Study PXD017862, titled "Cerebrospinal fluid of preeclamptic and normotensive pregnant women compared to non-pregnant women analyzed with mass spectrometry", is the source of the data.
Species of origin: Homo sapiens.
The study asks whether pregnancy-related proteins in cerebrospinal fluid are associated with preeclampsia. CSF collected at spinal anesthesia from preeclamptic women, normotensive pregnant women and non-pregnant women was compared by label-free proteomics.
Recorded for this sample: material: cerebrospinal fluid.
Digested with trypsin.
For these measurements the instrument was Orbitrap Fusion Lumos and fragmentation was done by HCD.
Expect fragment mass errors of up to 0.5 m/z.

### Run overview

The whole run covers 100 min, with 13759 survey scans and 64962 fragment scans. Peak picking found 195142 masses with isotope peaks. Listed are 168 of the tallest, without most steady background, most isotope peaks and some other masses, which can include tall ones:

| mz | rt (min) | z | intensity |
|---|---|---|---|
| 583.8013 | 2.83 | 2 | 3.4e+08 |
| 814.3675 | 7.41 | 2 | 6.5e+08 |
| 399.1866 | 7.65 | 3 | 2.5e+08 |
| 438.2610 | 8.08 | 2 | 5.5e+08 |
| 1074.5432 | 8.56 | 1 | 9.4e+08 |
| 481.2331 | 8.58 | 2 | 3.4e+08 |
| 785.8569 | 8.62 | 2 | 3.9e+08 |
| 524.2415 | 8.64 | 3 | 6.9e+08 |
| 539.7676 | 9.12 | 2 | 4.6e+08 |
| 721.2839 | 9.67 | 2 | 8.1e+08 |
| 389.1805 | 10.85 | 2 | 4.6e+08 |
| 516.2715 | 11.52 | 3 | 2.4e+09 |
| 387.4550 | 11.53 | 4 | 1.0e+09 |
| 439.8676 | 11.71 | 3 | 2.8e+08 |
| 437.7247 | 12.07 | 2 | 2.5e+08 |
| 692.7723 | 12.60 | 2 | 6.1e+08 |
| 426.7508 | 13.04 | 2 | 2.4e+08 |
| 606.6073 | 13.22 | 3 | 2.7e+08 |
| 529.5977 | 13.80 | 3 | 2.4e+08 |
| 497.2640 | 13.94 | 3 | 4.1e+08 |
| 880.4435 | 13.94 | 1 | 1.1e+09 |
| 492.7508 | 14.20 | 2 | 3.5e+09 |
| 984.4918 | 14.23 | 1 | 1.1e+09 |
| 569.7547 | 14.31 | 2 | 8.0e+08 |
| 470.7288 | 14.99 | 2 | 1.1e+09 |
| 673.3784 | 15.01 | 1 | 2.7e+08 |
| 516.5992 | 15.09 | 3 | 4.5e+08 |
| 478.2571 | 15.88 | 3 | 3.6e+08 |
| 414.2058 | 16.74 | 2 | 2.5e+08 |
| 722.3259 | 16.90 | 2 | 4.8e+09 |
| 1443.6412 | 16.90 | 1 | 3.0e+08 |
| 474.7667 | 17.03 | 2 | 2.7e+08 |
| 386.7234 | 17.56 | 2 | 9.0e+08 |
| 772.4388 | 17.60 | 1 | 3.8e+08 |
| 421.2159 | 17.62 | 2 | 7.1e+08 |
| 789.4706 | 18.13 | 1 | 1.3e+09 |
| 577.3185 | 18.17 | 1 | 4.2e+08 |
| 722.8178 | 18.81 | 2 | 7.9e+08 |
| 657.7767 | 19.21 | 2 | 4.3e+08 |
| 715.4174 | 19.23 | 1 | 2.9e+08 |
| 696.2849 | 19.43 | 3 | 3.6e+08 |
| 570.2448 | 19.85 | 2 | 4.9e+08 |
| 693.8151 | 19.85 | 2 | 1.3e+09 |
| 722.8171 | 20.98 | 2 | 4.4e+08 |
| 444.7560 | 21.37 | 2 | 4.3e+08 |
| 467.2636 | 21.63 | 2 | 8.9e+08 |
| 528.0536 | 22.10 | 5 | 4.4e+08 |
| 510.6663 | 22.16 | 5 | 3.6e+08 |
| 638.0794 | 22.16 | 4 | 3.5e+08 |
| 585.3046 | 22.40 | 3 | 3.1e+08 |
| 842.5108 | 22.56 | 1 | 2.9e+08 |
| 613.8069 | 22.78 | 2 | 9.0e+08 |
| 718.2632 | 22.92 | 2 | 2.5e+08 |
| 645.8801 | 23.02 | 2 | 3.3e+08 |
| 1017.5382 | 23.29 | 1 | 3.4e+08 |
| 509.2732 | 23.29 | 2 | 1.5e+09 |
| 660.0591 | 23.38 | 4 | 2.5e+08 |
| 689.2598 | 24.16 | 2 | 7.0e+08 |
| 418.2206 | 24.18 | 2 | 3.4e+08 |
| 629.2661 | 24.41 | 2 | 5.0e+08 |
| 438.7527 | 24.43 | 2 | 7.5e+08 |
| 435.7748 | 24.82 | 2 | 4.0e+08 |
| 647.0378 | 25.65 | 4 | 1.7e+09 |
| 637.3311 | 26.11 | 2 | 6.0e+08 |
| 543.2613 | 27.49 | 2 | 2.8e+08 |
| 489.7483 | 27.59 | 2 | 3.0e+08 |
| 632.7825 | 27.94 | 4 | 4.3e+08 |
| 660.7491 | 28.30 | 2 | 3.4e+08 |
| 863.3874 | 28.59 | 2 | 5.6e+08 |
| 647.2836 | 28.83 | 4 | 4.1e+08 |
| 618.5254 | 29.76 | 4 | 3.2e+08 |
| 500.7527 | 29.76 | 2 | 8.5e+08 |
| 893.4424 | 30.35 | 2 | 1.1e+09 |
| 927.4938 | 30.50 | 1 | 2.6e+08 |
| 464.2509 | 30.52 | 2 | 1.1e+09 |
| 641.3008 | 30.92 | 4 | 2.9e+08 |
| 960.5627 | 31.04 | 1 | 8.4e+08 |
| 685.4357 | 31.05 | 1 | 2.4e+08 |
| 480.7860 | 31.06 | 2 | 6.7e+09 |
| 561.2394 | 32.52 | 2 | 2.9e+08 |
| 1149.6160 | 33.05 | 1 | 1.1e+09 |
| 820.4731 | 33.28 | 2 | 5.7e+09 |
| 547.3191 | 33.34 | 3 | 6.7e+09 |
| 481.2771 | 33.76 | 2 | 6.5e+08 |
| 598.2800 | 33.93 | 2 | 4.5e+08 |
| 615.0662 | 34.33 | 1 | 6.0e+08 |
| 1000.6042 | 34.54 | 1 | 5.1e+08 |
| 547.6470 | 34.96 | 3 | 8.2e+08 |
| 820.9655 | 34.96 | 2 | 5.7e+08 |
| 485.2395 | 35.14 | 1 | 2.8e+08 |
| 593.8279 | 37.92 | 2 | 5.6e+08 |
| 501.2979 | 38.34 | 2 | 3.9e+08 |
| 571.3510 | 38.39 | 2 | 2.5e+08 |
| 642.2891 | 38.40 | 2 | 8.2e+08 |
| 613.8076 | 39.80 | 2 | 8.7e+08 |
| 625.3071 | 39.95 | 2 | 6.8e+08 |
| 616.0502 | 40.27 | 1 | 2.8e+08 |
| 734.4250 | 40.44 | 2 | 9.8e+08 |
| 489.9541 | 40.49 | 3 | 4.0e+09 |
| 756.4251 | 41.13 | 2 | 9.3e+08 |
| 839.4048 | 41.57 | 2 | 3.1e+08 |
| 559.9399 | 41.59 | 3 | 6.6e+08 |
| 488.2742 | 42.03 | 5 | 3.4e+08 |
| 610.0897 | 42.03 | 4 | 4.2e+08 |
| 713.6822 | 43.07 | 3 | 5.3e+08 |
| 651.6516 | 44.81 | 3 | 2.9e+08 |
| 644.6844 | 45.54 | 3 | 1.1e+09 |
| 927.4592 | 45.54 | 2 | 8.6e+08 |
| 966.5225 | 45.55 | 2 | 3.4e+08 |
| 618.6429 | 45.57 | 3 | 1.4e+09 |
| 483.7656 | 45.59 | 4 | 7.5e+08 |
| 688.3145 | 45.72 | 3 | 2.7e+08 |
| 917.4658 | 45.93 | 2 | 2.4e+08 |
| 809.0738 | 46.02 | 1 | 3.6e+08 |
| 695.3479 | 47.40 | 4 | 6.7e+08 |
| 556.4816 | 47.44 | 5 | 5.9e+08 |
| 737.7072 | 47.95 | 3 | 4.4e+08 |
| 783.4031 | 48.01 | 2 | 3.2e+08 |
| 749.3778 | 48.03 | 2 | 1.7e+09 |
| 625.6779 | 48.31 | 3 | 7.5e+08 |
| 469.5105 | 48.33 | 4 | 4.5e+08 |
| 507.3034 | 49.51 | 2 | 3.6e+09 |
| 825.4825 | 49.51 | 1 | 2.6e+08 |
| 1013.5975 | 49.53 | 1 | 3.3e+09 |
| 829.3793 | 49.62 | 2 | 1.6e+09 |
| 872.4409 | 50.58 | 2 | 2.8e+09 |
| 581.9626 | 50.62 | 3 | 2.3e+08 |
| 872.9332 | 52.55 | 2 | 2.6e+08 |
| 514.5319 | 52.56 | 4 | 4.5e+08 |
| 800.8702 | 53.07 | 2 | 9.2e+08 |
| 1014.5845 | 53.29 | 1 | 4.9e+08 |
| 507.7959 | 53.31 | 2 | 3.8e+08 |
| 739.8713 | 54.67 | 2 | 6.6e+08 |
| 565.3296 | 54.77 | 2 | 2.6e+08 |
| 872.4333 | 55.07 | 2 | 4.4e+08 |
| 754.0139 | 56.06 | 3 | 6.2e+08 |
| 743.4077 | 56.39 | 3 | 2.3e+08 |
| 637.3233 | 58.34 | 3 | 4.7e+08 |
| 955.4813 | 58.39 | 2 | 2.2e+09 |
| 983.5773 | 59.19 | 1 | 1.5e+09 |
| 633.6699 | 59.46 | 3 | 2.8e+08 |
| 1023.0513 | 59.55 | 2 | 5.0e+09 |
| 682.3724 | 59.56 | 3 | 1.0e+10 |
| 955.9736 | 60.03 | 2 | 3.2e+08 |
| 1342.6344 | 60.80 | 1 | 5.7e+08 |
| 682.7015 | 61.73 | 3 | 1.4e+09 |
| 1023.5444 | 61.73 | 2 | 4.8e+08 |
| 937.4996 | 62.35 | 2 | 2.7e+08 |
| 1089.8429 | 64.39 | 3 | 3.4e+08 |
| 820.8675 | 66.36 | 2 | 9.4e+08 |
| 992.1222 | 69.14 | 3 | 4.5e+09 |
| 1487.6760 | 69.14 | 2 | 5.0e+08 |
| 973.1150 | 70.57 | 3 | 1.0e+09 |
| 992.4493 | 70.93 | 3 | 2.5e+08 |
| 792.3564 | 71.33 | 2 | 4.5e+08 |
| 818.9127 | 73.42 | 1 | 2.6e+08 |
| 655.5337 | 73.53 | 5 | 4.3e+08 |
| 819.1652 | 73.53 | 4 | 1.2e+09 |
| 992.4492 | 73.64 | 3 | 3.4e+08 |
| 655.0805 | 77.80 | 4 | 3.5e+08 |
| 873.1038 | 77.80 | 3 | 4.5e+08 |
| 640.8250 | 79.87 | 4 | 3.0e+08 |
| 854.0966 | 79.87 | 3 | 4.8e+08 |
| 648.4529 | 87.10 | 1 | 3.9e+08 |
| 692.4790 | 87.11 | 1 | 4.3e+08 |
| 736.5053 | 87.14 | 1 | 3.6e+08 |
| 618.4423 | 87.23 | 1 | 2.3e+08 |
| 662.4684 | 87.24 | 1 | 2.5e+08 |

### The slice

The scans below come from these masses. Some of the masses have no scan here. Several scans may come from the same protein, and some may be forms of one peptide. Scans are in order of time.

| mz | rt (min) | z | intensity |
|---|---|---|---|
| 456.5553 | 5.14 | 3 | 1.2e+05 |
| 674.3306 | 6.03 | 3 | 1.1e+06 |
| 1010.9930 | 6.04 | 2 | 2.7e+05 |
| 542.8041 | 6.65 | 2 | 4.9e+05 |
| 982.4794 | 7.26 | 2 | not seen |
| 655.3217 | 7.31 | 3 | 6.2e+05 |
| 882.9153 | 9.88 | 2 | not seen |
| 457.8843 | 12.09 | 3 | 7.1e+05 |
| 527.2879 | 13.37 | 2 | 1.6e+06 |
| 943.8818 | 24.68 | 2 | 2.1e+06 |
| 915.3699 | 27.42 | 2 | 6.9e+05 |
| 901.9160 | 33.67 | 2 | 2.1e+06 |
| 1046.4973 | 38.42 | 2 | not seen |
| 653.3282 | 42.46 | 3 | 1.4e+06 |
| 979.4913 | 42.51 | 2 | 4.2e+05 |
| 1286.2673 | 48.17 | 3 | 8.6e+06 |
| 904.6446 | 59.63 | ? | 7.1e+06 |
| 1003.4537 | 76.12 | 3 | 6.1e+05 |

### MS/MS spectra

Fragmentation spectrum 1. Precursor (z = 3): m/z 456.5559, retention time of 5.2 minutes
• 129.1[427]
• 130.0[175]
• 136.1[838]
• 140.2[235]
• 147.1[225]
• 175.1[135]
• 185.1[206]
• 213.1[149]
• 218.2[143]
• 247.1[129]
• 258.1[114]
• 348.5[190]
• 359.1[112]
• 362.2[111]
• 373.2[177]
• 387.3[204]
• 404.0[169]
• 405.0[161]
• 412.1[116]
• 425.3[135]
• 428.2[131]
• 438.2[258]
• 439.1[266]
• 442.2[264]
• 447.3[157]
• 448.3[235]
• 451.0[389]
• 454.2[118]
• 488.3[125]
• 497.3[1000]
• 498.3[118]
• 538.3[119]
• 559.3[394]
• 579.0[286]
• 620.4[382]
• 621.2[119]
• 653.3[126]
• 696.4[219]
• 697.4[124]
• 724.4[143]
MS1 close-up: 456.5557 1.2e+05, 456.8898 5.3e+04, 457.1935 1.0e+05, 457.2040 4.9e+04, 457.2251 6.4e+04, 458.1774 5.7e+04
Hits: {"KGDQ(+0.98)ELHGEPTR": "very likely, 90%"}
Protein: Cell adhesion molecule 3 (CADM3, Q8N126)
Interpreted peaks: {"175.1": "y1", "373.2": "y3", "696.4": "y6", "620.4": "y11(2+)", "258.1": "y2-18", "559.3": "y5 or b5", "697.4": "y6 iso1"}

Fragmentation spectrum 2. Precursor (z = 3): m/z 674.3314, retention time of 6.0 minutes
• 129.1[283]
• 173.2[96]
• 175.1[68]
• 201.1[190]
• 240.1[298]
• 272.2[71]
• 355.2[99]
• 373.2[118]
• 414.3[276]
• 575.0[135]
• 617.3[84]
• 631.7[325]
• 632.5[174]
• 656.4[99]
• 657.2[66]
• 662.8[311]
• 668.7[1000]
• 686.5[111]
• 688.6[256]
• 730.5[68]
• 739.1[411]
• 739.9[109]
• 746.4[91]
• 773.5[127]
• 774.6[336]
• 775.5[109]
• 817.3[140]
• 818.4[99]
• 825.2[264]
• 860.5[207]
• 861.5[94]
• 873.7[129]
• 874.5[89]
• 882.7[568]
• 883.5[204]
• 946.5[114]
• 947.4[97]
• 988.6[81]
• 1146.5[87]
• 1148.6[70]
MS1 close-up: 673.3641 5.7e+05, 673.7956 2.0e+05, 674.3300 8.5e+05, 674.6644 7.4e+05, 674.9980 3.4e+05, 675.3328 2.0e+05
Hits: {"EKDTATLNC(+57.02)QSSGSKPAAR": "near certain, 99%"}
Protein: Cell adhesion molecule 3 (CADM3, Q8N126)
Interpreted peaks: {"175.1": "y1", "414.3": "y4", "686.5": "y7", "773.5": "y8", "860.5": "y9", "988.6": "y10", "1148.6": "y11", "575.0": "y11(2+)", "688.6": "y13(2+)", "739.1": "y14(2+)", "774.6": "y15(2+)", "825.2": "y16(2+)", "882.7": "y17(2+)", "946.5": "y18(2+)", "373.2": "b3", "240.1": "b2-18", "355.2": "b3-18", "631.7": "y18(3+) or y12(2+)", "861.5": "y9 iso1"}

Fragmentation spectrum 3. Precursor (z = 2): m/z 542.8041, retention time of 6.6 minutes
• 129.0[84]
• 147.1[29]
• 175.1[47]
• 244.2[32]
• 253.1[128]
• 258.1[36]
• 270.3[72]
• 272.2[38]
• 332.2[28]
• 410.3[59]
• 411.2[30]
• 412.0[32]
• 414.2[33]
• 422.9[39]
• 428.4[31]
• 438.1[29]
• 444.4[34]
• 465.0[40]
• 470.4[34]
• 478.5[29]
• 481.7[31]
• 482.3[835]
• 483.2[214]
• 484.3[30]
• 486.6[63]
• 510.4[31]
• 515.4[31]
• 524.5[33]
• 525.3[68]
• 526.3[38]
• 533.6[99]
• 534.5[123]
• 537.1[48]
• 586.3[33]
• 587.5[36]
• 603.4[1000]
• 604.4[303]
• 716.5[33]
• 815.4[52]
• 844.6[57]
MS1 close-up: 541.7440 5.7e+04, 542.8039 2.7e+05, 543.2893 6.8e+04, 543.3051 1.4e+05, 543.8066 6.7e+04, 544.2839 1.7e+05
Hits: {"IRPDPPHPR": "near certain, 99%"}
Protein: Cell adhesion molecule 3 (CADM3, Q8N126)
Interpreted peaks: {"175.1": "y1", "272.2": "y2", "603.4": "y5", "815.4": "y7", "270.3": "b2", "482.3": "b4", "586.3": "y5-17", "253.1": "b2-17", "533.6": "p-18(2+)", "483.2": "b4 iso1", "604.4": "y5 iso1"}

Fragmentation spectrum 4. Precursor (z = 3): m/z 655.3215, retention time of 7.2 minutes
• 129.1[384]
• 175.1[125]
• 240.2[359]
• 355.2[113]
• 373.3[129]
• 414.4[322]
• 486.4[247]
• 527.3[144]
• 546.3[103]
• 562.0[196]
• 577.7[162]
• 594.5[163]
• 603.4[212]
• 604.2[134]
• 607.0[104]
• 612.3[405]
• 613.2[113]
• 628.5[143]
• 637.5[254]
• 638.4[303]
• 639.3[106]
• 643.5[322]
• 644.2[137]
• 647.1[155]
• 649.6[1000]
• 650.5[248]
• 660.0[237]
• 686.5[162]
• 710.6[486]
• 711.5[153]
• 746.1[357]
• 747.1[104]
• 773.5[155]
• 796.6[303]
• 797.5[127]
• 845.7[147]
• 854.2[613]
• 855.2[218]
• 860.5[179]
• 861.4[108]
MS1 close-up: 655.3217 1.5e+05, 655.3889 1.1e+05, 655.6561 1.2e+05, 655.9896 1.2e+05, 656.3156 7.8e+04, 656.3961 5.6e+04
Against scan 2, this peptide measures about 57.03 Da lighter. The peaks in common include that scan's b3, y1, y4, y7, y8 and y9. Moved by the same mass, divided by the ion's charge: that scan's y11(2+) to 546.3, y14(2+) to 710.6, y15(2+) to 746.1, y16(2+) to 796.6, y17(2+) to 854.2.
Hits: {"EKDTATLNCQSSGSKPAAR": "near certain, 99%"}
Protein: Cell adhesion molecule 3 (CADM3, Q8N126)
Interpreted peaks: {"175.1": "y1", "414.4": "y4", "686.5": "y7", "773.5": "y8", "860.5": "y9", "546.3": "y11(2+)", "603.4": "y12(2+)", "710.6": "y14(2+)", "746.1": "y15(2+)", "796.6": "y16(2+)", "854.2": "y17(2+)", "373.3": "b3", "594.5": "y12-18(2+)", "240.2": "b2-18", "355.2": "b3-18", "527.3": "b5-18", "612.3": "y18(3+) or y6-17", "649.6": "p-18(3+)", "861.4": "y9 iso1"}

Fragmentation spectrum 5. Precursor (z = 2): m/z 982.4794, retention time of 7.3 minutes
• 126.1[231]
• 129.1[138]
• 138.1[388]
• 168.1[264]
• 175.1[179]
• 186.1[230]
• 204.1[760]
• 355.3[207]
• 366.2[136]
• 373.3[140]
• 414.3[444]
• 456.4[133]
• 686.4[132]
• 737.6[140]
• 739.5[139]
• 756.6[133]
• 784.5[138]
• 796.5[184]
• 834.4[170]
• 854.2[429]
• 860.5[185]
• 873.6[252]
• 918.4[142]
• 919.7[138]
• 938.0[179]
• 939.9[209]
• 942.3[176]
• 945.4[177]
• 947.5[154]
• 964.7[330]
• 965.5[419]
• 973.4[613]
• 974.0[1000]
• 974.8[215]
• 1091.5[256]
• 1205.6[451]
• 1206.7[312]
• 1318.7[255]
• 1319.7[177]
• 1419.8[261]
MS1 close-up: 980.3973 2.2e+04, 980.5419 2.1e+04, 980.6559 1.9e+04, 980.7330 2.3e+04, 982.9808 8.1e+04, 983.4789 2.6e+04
Same neutral mass as scan 4, at another charge and at about the same time. Recurring here: scan 4's b3, y1, y4, y7, y9, y16(2+) and y17(2+).
Hits: {"EKDTATLNCQSSGSKPAAR": "near certain, 99%"}
Protein: Cell adhesion molecule 3 (CADM3, Q8N126)
Interpreted peaks: {"175.1": "y1", "414.3": "y4", "686.4": "y7", "860.5": "y9", "1091.5": "y11", "1205.6": "y12", "1318.7": "y13", "1419.8": "y14", "796.5": "y16(2+)", "854.2": "y17(2+)", "373.3": "b3", "873.6": "b8", "355.3": "b3-18", "456.4": "b4-18", "973.4": "p-18(2+)", "1206.7": "y12 iso1", "1319.7": "y13 iso1"}

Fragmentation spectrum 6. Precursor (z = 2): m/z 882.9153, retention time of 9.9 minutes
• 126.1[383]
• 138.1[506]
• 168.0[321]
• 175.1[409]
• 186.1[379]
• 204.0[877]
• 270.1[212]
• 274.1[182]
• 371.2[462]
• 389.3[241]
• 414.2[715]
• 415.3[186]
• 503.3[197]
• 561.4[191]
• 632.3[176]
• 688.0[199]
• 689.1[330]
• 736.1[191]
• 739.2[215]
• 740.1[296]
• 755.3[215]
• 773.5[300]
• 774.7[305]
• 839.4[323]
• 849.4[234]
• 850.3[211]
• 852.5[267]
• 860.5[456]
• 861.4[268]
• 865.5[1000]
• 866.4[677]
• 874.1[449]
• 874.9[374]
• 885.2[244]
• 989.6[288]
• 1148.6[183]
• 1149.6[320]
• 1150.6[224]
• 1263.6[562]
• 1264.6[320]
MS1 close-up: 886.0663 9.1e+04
Against scan 4, this peptide measures about 199.13 Da lighter. Shared peaks include that scan's y1, y4, y8 and y9.
Hits: {"DTATLNC(+57.02)Q(+0.98)SSGSKPAAR": "very likely, 95%"}
Protein: Cell adhesion molecule 3 (CADM3, Q8N126)
Interpreted peaks: {"175.1": "y1", "414.2": "y4", "773.5": "y8", "860.5": "y9", "989.6": "y10", "1149.6": "y11", "1263.6": "y12", "632.3": "y12(2+)", "689.1": "y13(2+)", "389.3": "b4", "270.1": "b3-18", "371.2": "b4-18", "874.1": "p-18(2+)", "415.3": "y4 iso1", "861.4": "y9 iso1", "1150.6": "y11 iso1", "1264.6": "y12 iso1"}

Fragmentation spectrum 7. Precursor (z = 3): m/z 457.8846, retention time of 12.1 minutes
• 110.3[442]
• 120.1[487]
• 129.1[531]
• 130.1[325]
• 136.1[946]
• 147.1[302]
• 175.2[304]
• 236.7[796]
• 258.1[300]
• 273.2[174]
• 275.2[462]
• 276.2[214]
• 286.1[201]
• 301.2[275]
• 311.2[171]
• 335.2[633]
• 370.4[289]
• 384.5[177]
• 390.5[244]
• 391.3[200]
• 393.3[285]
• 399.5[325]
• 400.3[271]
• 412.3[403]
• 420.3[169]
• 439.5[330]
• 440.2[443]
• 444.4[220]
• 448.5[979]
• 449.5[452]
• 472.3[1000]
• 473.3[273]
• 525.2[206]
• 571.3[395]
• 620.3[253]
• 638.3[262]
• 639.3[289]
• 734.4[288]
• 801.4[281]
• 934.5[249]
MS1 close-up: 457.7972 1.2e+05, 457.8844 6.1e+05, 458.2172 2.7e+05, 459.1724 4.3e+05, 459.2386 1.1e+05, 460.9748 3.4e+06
Hits: {"HHYSLYVHGCR": "near certain, 99%"}
Protein: Calsyntenin-1 (CLSTN1, O94985)
Interpreted peaks: {"175.2": "y1", "335.2": "y3", "472.3": "y4", "236.7": "y4(2+)", "571.3": "y5", "286.1": "y5(2+)", "734.4": "y6", "934.5": "y8", "412.3": "y10(3+)", "275.2": "b2", "525.2": "b4", "638.3": "b5", "801.4": "b6", "301.2": "b7(3+)", "420.3": "b3-18", "620.3": "b5-18", "136.1": "Imm-Y", "473.3": "y4 iso1"}

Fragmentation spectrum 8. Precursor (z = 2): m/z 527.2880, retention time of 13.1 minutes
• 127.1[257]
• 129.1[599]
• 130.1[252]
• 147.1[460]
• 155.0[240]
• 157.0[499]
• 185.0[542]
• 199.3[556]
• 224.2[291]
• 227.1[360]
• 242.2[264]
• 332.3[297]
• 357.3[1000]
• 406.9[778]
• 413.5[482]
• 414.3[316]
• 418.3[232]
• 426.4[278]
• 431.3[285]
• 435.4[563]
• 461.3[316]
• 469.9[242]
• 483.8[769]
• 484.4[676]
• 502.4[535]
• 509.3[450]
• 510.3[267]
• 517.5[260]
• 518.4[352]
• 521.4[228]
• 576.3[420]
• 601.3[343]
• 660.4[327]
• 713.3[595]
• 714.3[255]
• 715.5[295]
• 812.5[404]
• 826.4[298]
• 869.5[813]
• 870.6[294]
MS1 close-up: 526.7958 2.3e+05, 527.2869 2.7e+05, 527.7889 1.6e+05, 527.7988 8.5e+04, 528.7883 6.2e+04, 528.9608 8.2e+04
Hits: {"SPGPNVAVNAK": "near certain, 99%"}
Protein: Basement membrane-specific heparan sulfate proteoglycan core protein (HSPG2, P98160)
Interpreted peaks: {"147.1": "y1", "332.3": "y3", "431.3": "y4", "502.4": "y5", "601.3": "y6", "715.5": "y7", "812.5": "y8", "406.9": "y8(2+)", "869.5": "y9", "435.4": "y9(2+)", "483.8": "y10(2+)", "185.0": "b2", "242.2": "b3", "129.1": "y1-18", "224.2": "b3-18", "157.0": "a2", "518.4": "p-18(2+)", "870.6": "y9 iso1"}

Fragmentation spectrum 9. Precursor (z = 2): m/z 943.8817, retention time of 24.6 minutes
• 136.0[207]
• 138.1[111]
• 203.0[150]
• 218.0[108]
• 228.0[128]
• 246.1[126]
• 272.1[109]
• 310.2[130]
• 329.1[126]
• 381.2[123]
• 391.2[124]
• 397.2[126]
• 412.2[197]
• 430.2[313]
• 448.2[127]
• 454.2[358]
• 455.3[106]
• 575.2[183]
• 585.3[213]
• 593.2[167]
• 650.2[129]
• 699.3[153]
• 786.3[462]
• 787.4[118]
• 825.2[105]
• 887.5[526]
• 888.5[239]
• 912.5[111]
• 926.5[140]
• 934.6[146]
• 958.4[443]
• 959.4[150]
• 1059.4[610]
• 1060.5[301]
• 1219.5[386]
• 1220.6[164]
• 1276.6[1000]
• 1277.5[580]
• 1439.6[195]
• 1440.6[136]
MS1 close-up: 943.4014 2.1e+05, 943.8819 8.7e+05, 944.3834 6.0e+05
Hits: {"SDSGTYGC(+57.02)TATSNMGSYK": "near certain, 99%"}
Protein: Cell adhesion molecule 3 (CADM3, Q8N126)
Interpreted peaks: {"310.2": "y2", "397.2": "y3", "454.2": "y4", "585.3": "y5", "699.3": "y6", "786.3": "y7", "887.5": "y8", "958.4": "y9", "1059.4": "y10", "1219.5": "y11", "1276.6": "y12", "1439.6": "y13", "203.0": "b2", "448.2": "b5", "272.1": "b3-18", "329.1": "b4-18", "430.2": "b5-18", "593.2": "b6-18", "650.2": "b7-18", "934.6": "p-18(2+)", "136.0": "Imm-Y", "455.3": "y4 iso1", "787.4": "y7 iso1", "888.5": "y8 iso1", "959.4": "y9 iso1", "1060.5": "y10 iso1", "1220.6": "y11 iso1", "1277.5": "y12 iso1", "1440.6": "y13 iso1"}

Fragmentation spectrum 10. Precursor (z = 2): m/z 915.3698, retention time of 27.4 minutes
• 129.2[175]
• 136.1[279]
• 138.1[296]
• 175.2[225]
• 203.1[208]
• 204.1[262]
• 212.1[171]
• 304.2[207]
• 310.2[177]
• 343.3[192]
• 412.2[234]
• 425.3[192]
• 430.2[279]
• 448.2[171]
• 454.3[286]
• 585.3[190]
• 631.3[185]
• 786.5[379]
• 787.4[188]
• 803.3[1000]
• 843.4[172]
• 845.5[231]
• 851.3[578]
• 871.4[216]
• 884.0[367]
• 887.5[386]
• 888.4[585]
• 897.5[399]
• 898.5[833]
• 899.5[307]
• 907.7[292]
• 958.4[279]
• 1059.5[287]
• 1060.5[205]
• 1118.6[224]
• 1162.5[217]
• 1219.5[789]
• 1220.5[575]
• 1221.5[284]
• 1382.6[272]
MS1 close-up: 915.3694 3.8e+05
Against scan 9, the neutral mass is about 57.02 Da lighter. Recurring here: that scan's b5, y2, y4, y5, y7, y8, y9 and y10. Shifted by that mass: scan 9's y11 to 1162.5, y12 to 1219.5, y13 to 1382.6.
Hits: {"SDSGTYGCTATSNMGSYK": "near certain, 99%"}
Protein: Cell adhesion molecule 3 (CADM3, Q8N126)
Interpreted peaks: {"310.2": "y2", "454.3": "y4", "585.3": "y5", "786.5": "y7", "887.5": "y8", "958.4": "y9", "1059.5": "y10", "1162.5": "y11", "1219.5": "y12", "1382.6": "y13", "203.1": "b2", "448.2": "b5", "129.2": "y1-18", "430.2": "b5-18", "175.2": "a2", "136.1": "Imm-Y", "787.4": "y7 iso1", "1060.5": "y10 iso1", "1220.5": "y12 iso1"}

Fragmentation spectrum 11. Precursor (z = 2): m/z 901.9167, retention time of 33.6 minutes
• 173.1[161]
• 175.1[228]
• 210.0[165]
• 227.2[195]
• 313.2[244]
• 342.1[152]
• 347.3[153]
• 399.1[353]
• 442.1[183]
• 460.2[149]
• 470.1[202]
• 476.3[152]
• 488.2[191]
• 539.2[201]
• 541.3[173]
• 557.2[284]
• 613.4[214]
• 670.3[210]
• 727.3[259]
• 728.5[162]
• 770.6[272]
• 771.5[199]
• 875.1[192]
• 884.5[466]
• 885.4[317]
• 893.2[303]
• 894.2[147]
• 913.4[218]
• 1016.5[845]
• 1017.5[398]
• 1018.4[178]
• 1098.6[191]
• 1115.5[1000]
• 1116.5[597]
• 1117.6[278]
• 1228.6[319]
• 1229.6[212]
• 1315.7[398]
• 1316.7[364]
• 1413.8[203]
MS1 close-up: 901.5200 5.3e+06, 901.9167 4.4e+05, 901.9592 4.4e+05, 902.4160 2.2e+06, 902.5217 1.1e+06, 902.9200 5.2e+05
Hits: {"EDDGASIVCSVNHESLK": "near certain, 99%"}
Protein: Cell adhesion molecule 3 (CADM3, Q8N126)
Interpreted peaks: {"347.3": "y3", "476.3": "y4", "613.4": "y5", "727.3": "y6", "913.4": "y8", "1016.5": "y9", "1115.5": "y10", "1228.6": "y11", "1315.7": "y12", "488.2": "b5", "227.2": "b2-18", "342.1": "b3-18", "399.1": "b4-18", "470.1": "b5-18", "557.2": "b6-18", "670.3": "b7-18", "460.2": "a5", "893.2": "p-18(2+)", "1017.5": "y9 iso1", "1116.5": "y10 iso1", "1229.6": "y11 iso1", "1316.7": "y12 iso1"}

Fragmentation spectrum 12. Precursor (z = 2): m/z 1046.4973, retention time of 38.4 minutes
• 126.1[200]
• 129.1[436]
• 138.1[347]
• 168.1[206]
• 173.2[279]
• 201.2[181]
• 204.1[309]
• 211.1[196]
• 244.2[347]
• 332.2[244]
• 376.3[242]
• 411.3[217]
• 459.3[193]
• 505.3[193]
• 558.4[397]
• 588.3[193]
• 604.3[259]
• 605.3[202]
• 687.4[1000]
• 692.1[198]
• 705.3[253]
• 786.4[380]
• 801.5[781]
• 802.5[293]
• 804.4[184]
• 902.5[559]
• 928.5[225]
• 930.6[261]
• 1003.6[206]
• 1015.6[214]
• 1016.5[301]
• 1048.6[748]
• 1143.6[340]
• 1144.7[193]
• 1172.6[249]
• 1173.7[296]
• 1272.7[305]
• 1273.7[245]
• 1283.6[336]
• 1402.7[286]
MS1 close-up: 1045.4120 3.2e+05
Hits: {"EC(+57.02)SKVLSDSALEAPEATER": "very likely, 85%"}
Protein: Exophilin-5 (EXPH5, Q8NEV8)
Interpreted peaks: {"902.5": "y8", "1015.6": "y9", "1173.7": "y11", "505.3": "b4", "604.3": "b5", "804.4": "b7", "459.3": "y4-17", "588.3": "y5-17", "786.4": "b7-18", "1172.6": "b11-18"}

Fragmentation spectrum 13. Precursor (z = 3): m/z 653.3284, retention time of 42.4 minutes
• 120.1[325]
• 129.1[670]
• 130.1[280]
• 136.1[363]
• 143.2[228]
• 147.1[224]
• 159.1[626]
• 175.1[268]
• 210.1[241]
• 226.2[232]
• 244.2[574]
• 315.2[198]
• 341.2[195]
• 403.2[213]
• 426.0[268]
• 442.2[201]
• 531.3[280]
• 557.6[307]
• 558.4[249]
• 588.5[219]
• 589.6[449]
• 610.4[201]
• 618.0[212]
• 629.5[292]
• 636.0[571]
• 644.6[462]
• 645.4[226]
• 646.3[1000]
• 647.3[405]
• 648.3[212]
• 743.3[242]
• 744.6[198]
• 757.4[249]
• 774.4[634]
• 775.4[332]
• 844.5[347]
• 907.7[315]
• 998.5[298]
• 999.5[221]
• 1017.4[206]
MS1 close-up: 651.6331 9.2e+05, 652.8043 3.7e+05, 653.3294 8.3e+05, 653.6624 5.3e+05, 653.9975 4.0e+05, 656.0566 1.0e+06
Hits: {"ISIKPTCTPGWQGWNNR": "near certain, 99%"}
Protein: Calsyntenin-1 (CLSTN1, O94985)
Interpreted peaks: {"175.1": "y1", "403.2": "y3", "646.3": "y5", "774.4": "y6", "1017.4": "y8", "557.6": "y9(2+)", "743.3": "b7", "844.5": "b8", "998.5": "b10", "757.4": "y6-17", "159.1": "Imm-W", "647.3": "y5 iso1", "775.4": "y6 iso1", "999.5": "b10 iso1"}

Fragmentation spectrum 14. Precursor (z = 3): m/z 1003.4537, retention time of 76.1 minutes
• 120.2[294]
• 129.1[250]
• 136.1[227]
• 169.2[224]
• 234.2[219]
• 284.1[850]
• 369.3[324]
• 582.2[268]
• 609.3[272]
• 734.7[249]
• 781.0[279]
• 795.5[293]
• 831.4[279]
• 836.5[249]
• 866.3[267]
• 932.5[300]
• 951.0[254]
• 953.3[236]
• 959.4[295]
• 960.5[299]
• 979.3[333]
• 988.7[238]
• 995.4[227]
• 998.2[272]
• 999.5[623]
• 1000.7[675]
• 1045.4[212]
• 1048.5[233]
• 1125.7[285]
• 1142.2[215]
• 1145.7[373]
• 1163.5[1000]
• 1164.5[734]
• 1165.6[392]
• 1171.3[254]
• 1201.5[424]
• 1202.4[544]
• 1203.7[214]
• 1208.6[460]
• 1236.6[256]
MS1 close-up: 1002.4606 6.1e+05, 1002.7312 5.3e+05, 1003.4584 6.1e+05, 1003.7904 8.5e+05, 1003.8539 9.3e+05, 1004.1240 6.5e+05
Hits: no peptide assigned

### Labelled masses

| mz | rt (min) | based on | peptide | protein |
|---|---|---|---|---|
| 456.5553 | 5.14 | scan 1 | KGDQ(+0.98)ELHGEPTR | CADM3 |
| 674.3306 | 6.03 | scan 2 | EKDTATLNC(+57.02)QSSGSKPAAR | CADM3 |
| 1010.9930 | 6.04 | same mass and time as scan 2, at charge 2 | EKDTATLNC(+57.02)QSSGSKPAAR | CADM3 |
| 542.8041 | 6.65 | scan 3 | IRPDPPHPR | CADM3 |
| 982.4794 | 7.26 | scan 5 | EKDTATLNCQSSGSKPAAR | CADM3 |
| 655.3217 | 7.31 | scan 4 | EKDTATLNCQSSGSKPAAR | CADM3 |
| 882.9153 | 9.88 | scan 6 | DTATLNC(+57.02)Q(+0.98)SSGSKPAAR | CADM3 |
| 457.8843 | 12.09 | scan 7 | HHYSLYVHGCR | CLSTN1 |
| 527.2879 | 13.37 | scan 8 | SPGPNVAVNAK | HSPG2 |
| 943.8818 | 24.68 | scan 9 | SDSGTYGC(+57.02)TATSNMGSYK | CADM3 |
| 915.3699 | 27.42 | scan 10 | SDSGTYGCTATSNMGSYK | CADM3 |
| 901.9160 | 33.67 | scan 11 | EDDGASIVCSVNHESLK | CADM3 |
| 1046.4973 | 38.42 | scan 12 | EC(+57.02)SKVLSDSALEAPEATER | EXPH5 |
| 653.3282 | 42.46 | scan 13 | ISIKPTCTPGWQGWNNR | CLSTN1 |
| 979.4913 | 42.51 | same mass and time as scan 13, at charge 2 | ISIKPTCTPGWQGWNNR | CLSTN1 |
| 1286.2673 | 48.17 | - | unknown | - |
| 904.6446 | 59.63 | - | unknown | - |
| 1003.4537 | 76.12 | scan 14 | unknown | - |

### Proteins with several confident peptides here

- Scans 1, 2, 3, 4, 5, 6, 9, 10 and 11: 6 peptides of Cell adhesion molecule 3 (CADM3, Q8N126). These scans cover residues 144-162, 167-178, 201-217, 237-245 and 292-309 of its 398 residues.
- Scans 7 and 13: 2 peptides of Calsyntenin-1 (CLSTN1, O94985). These scans cover residues 255-271 and 416-426 of its 981 residues.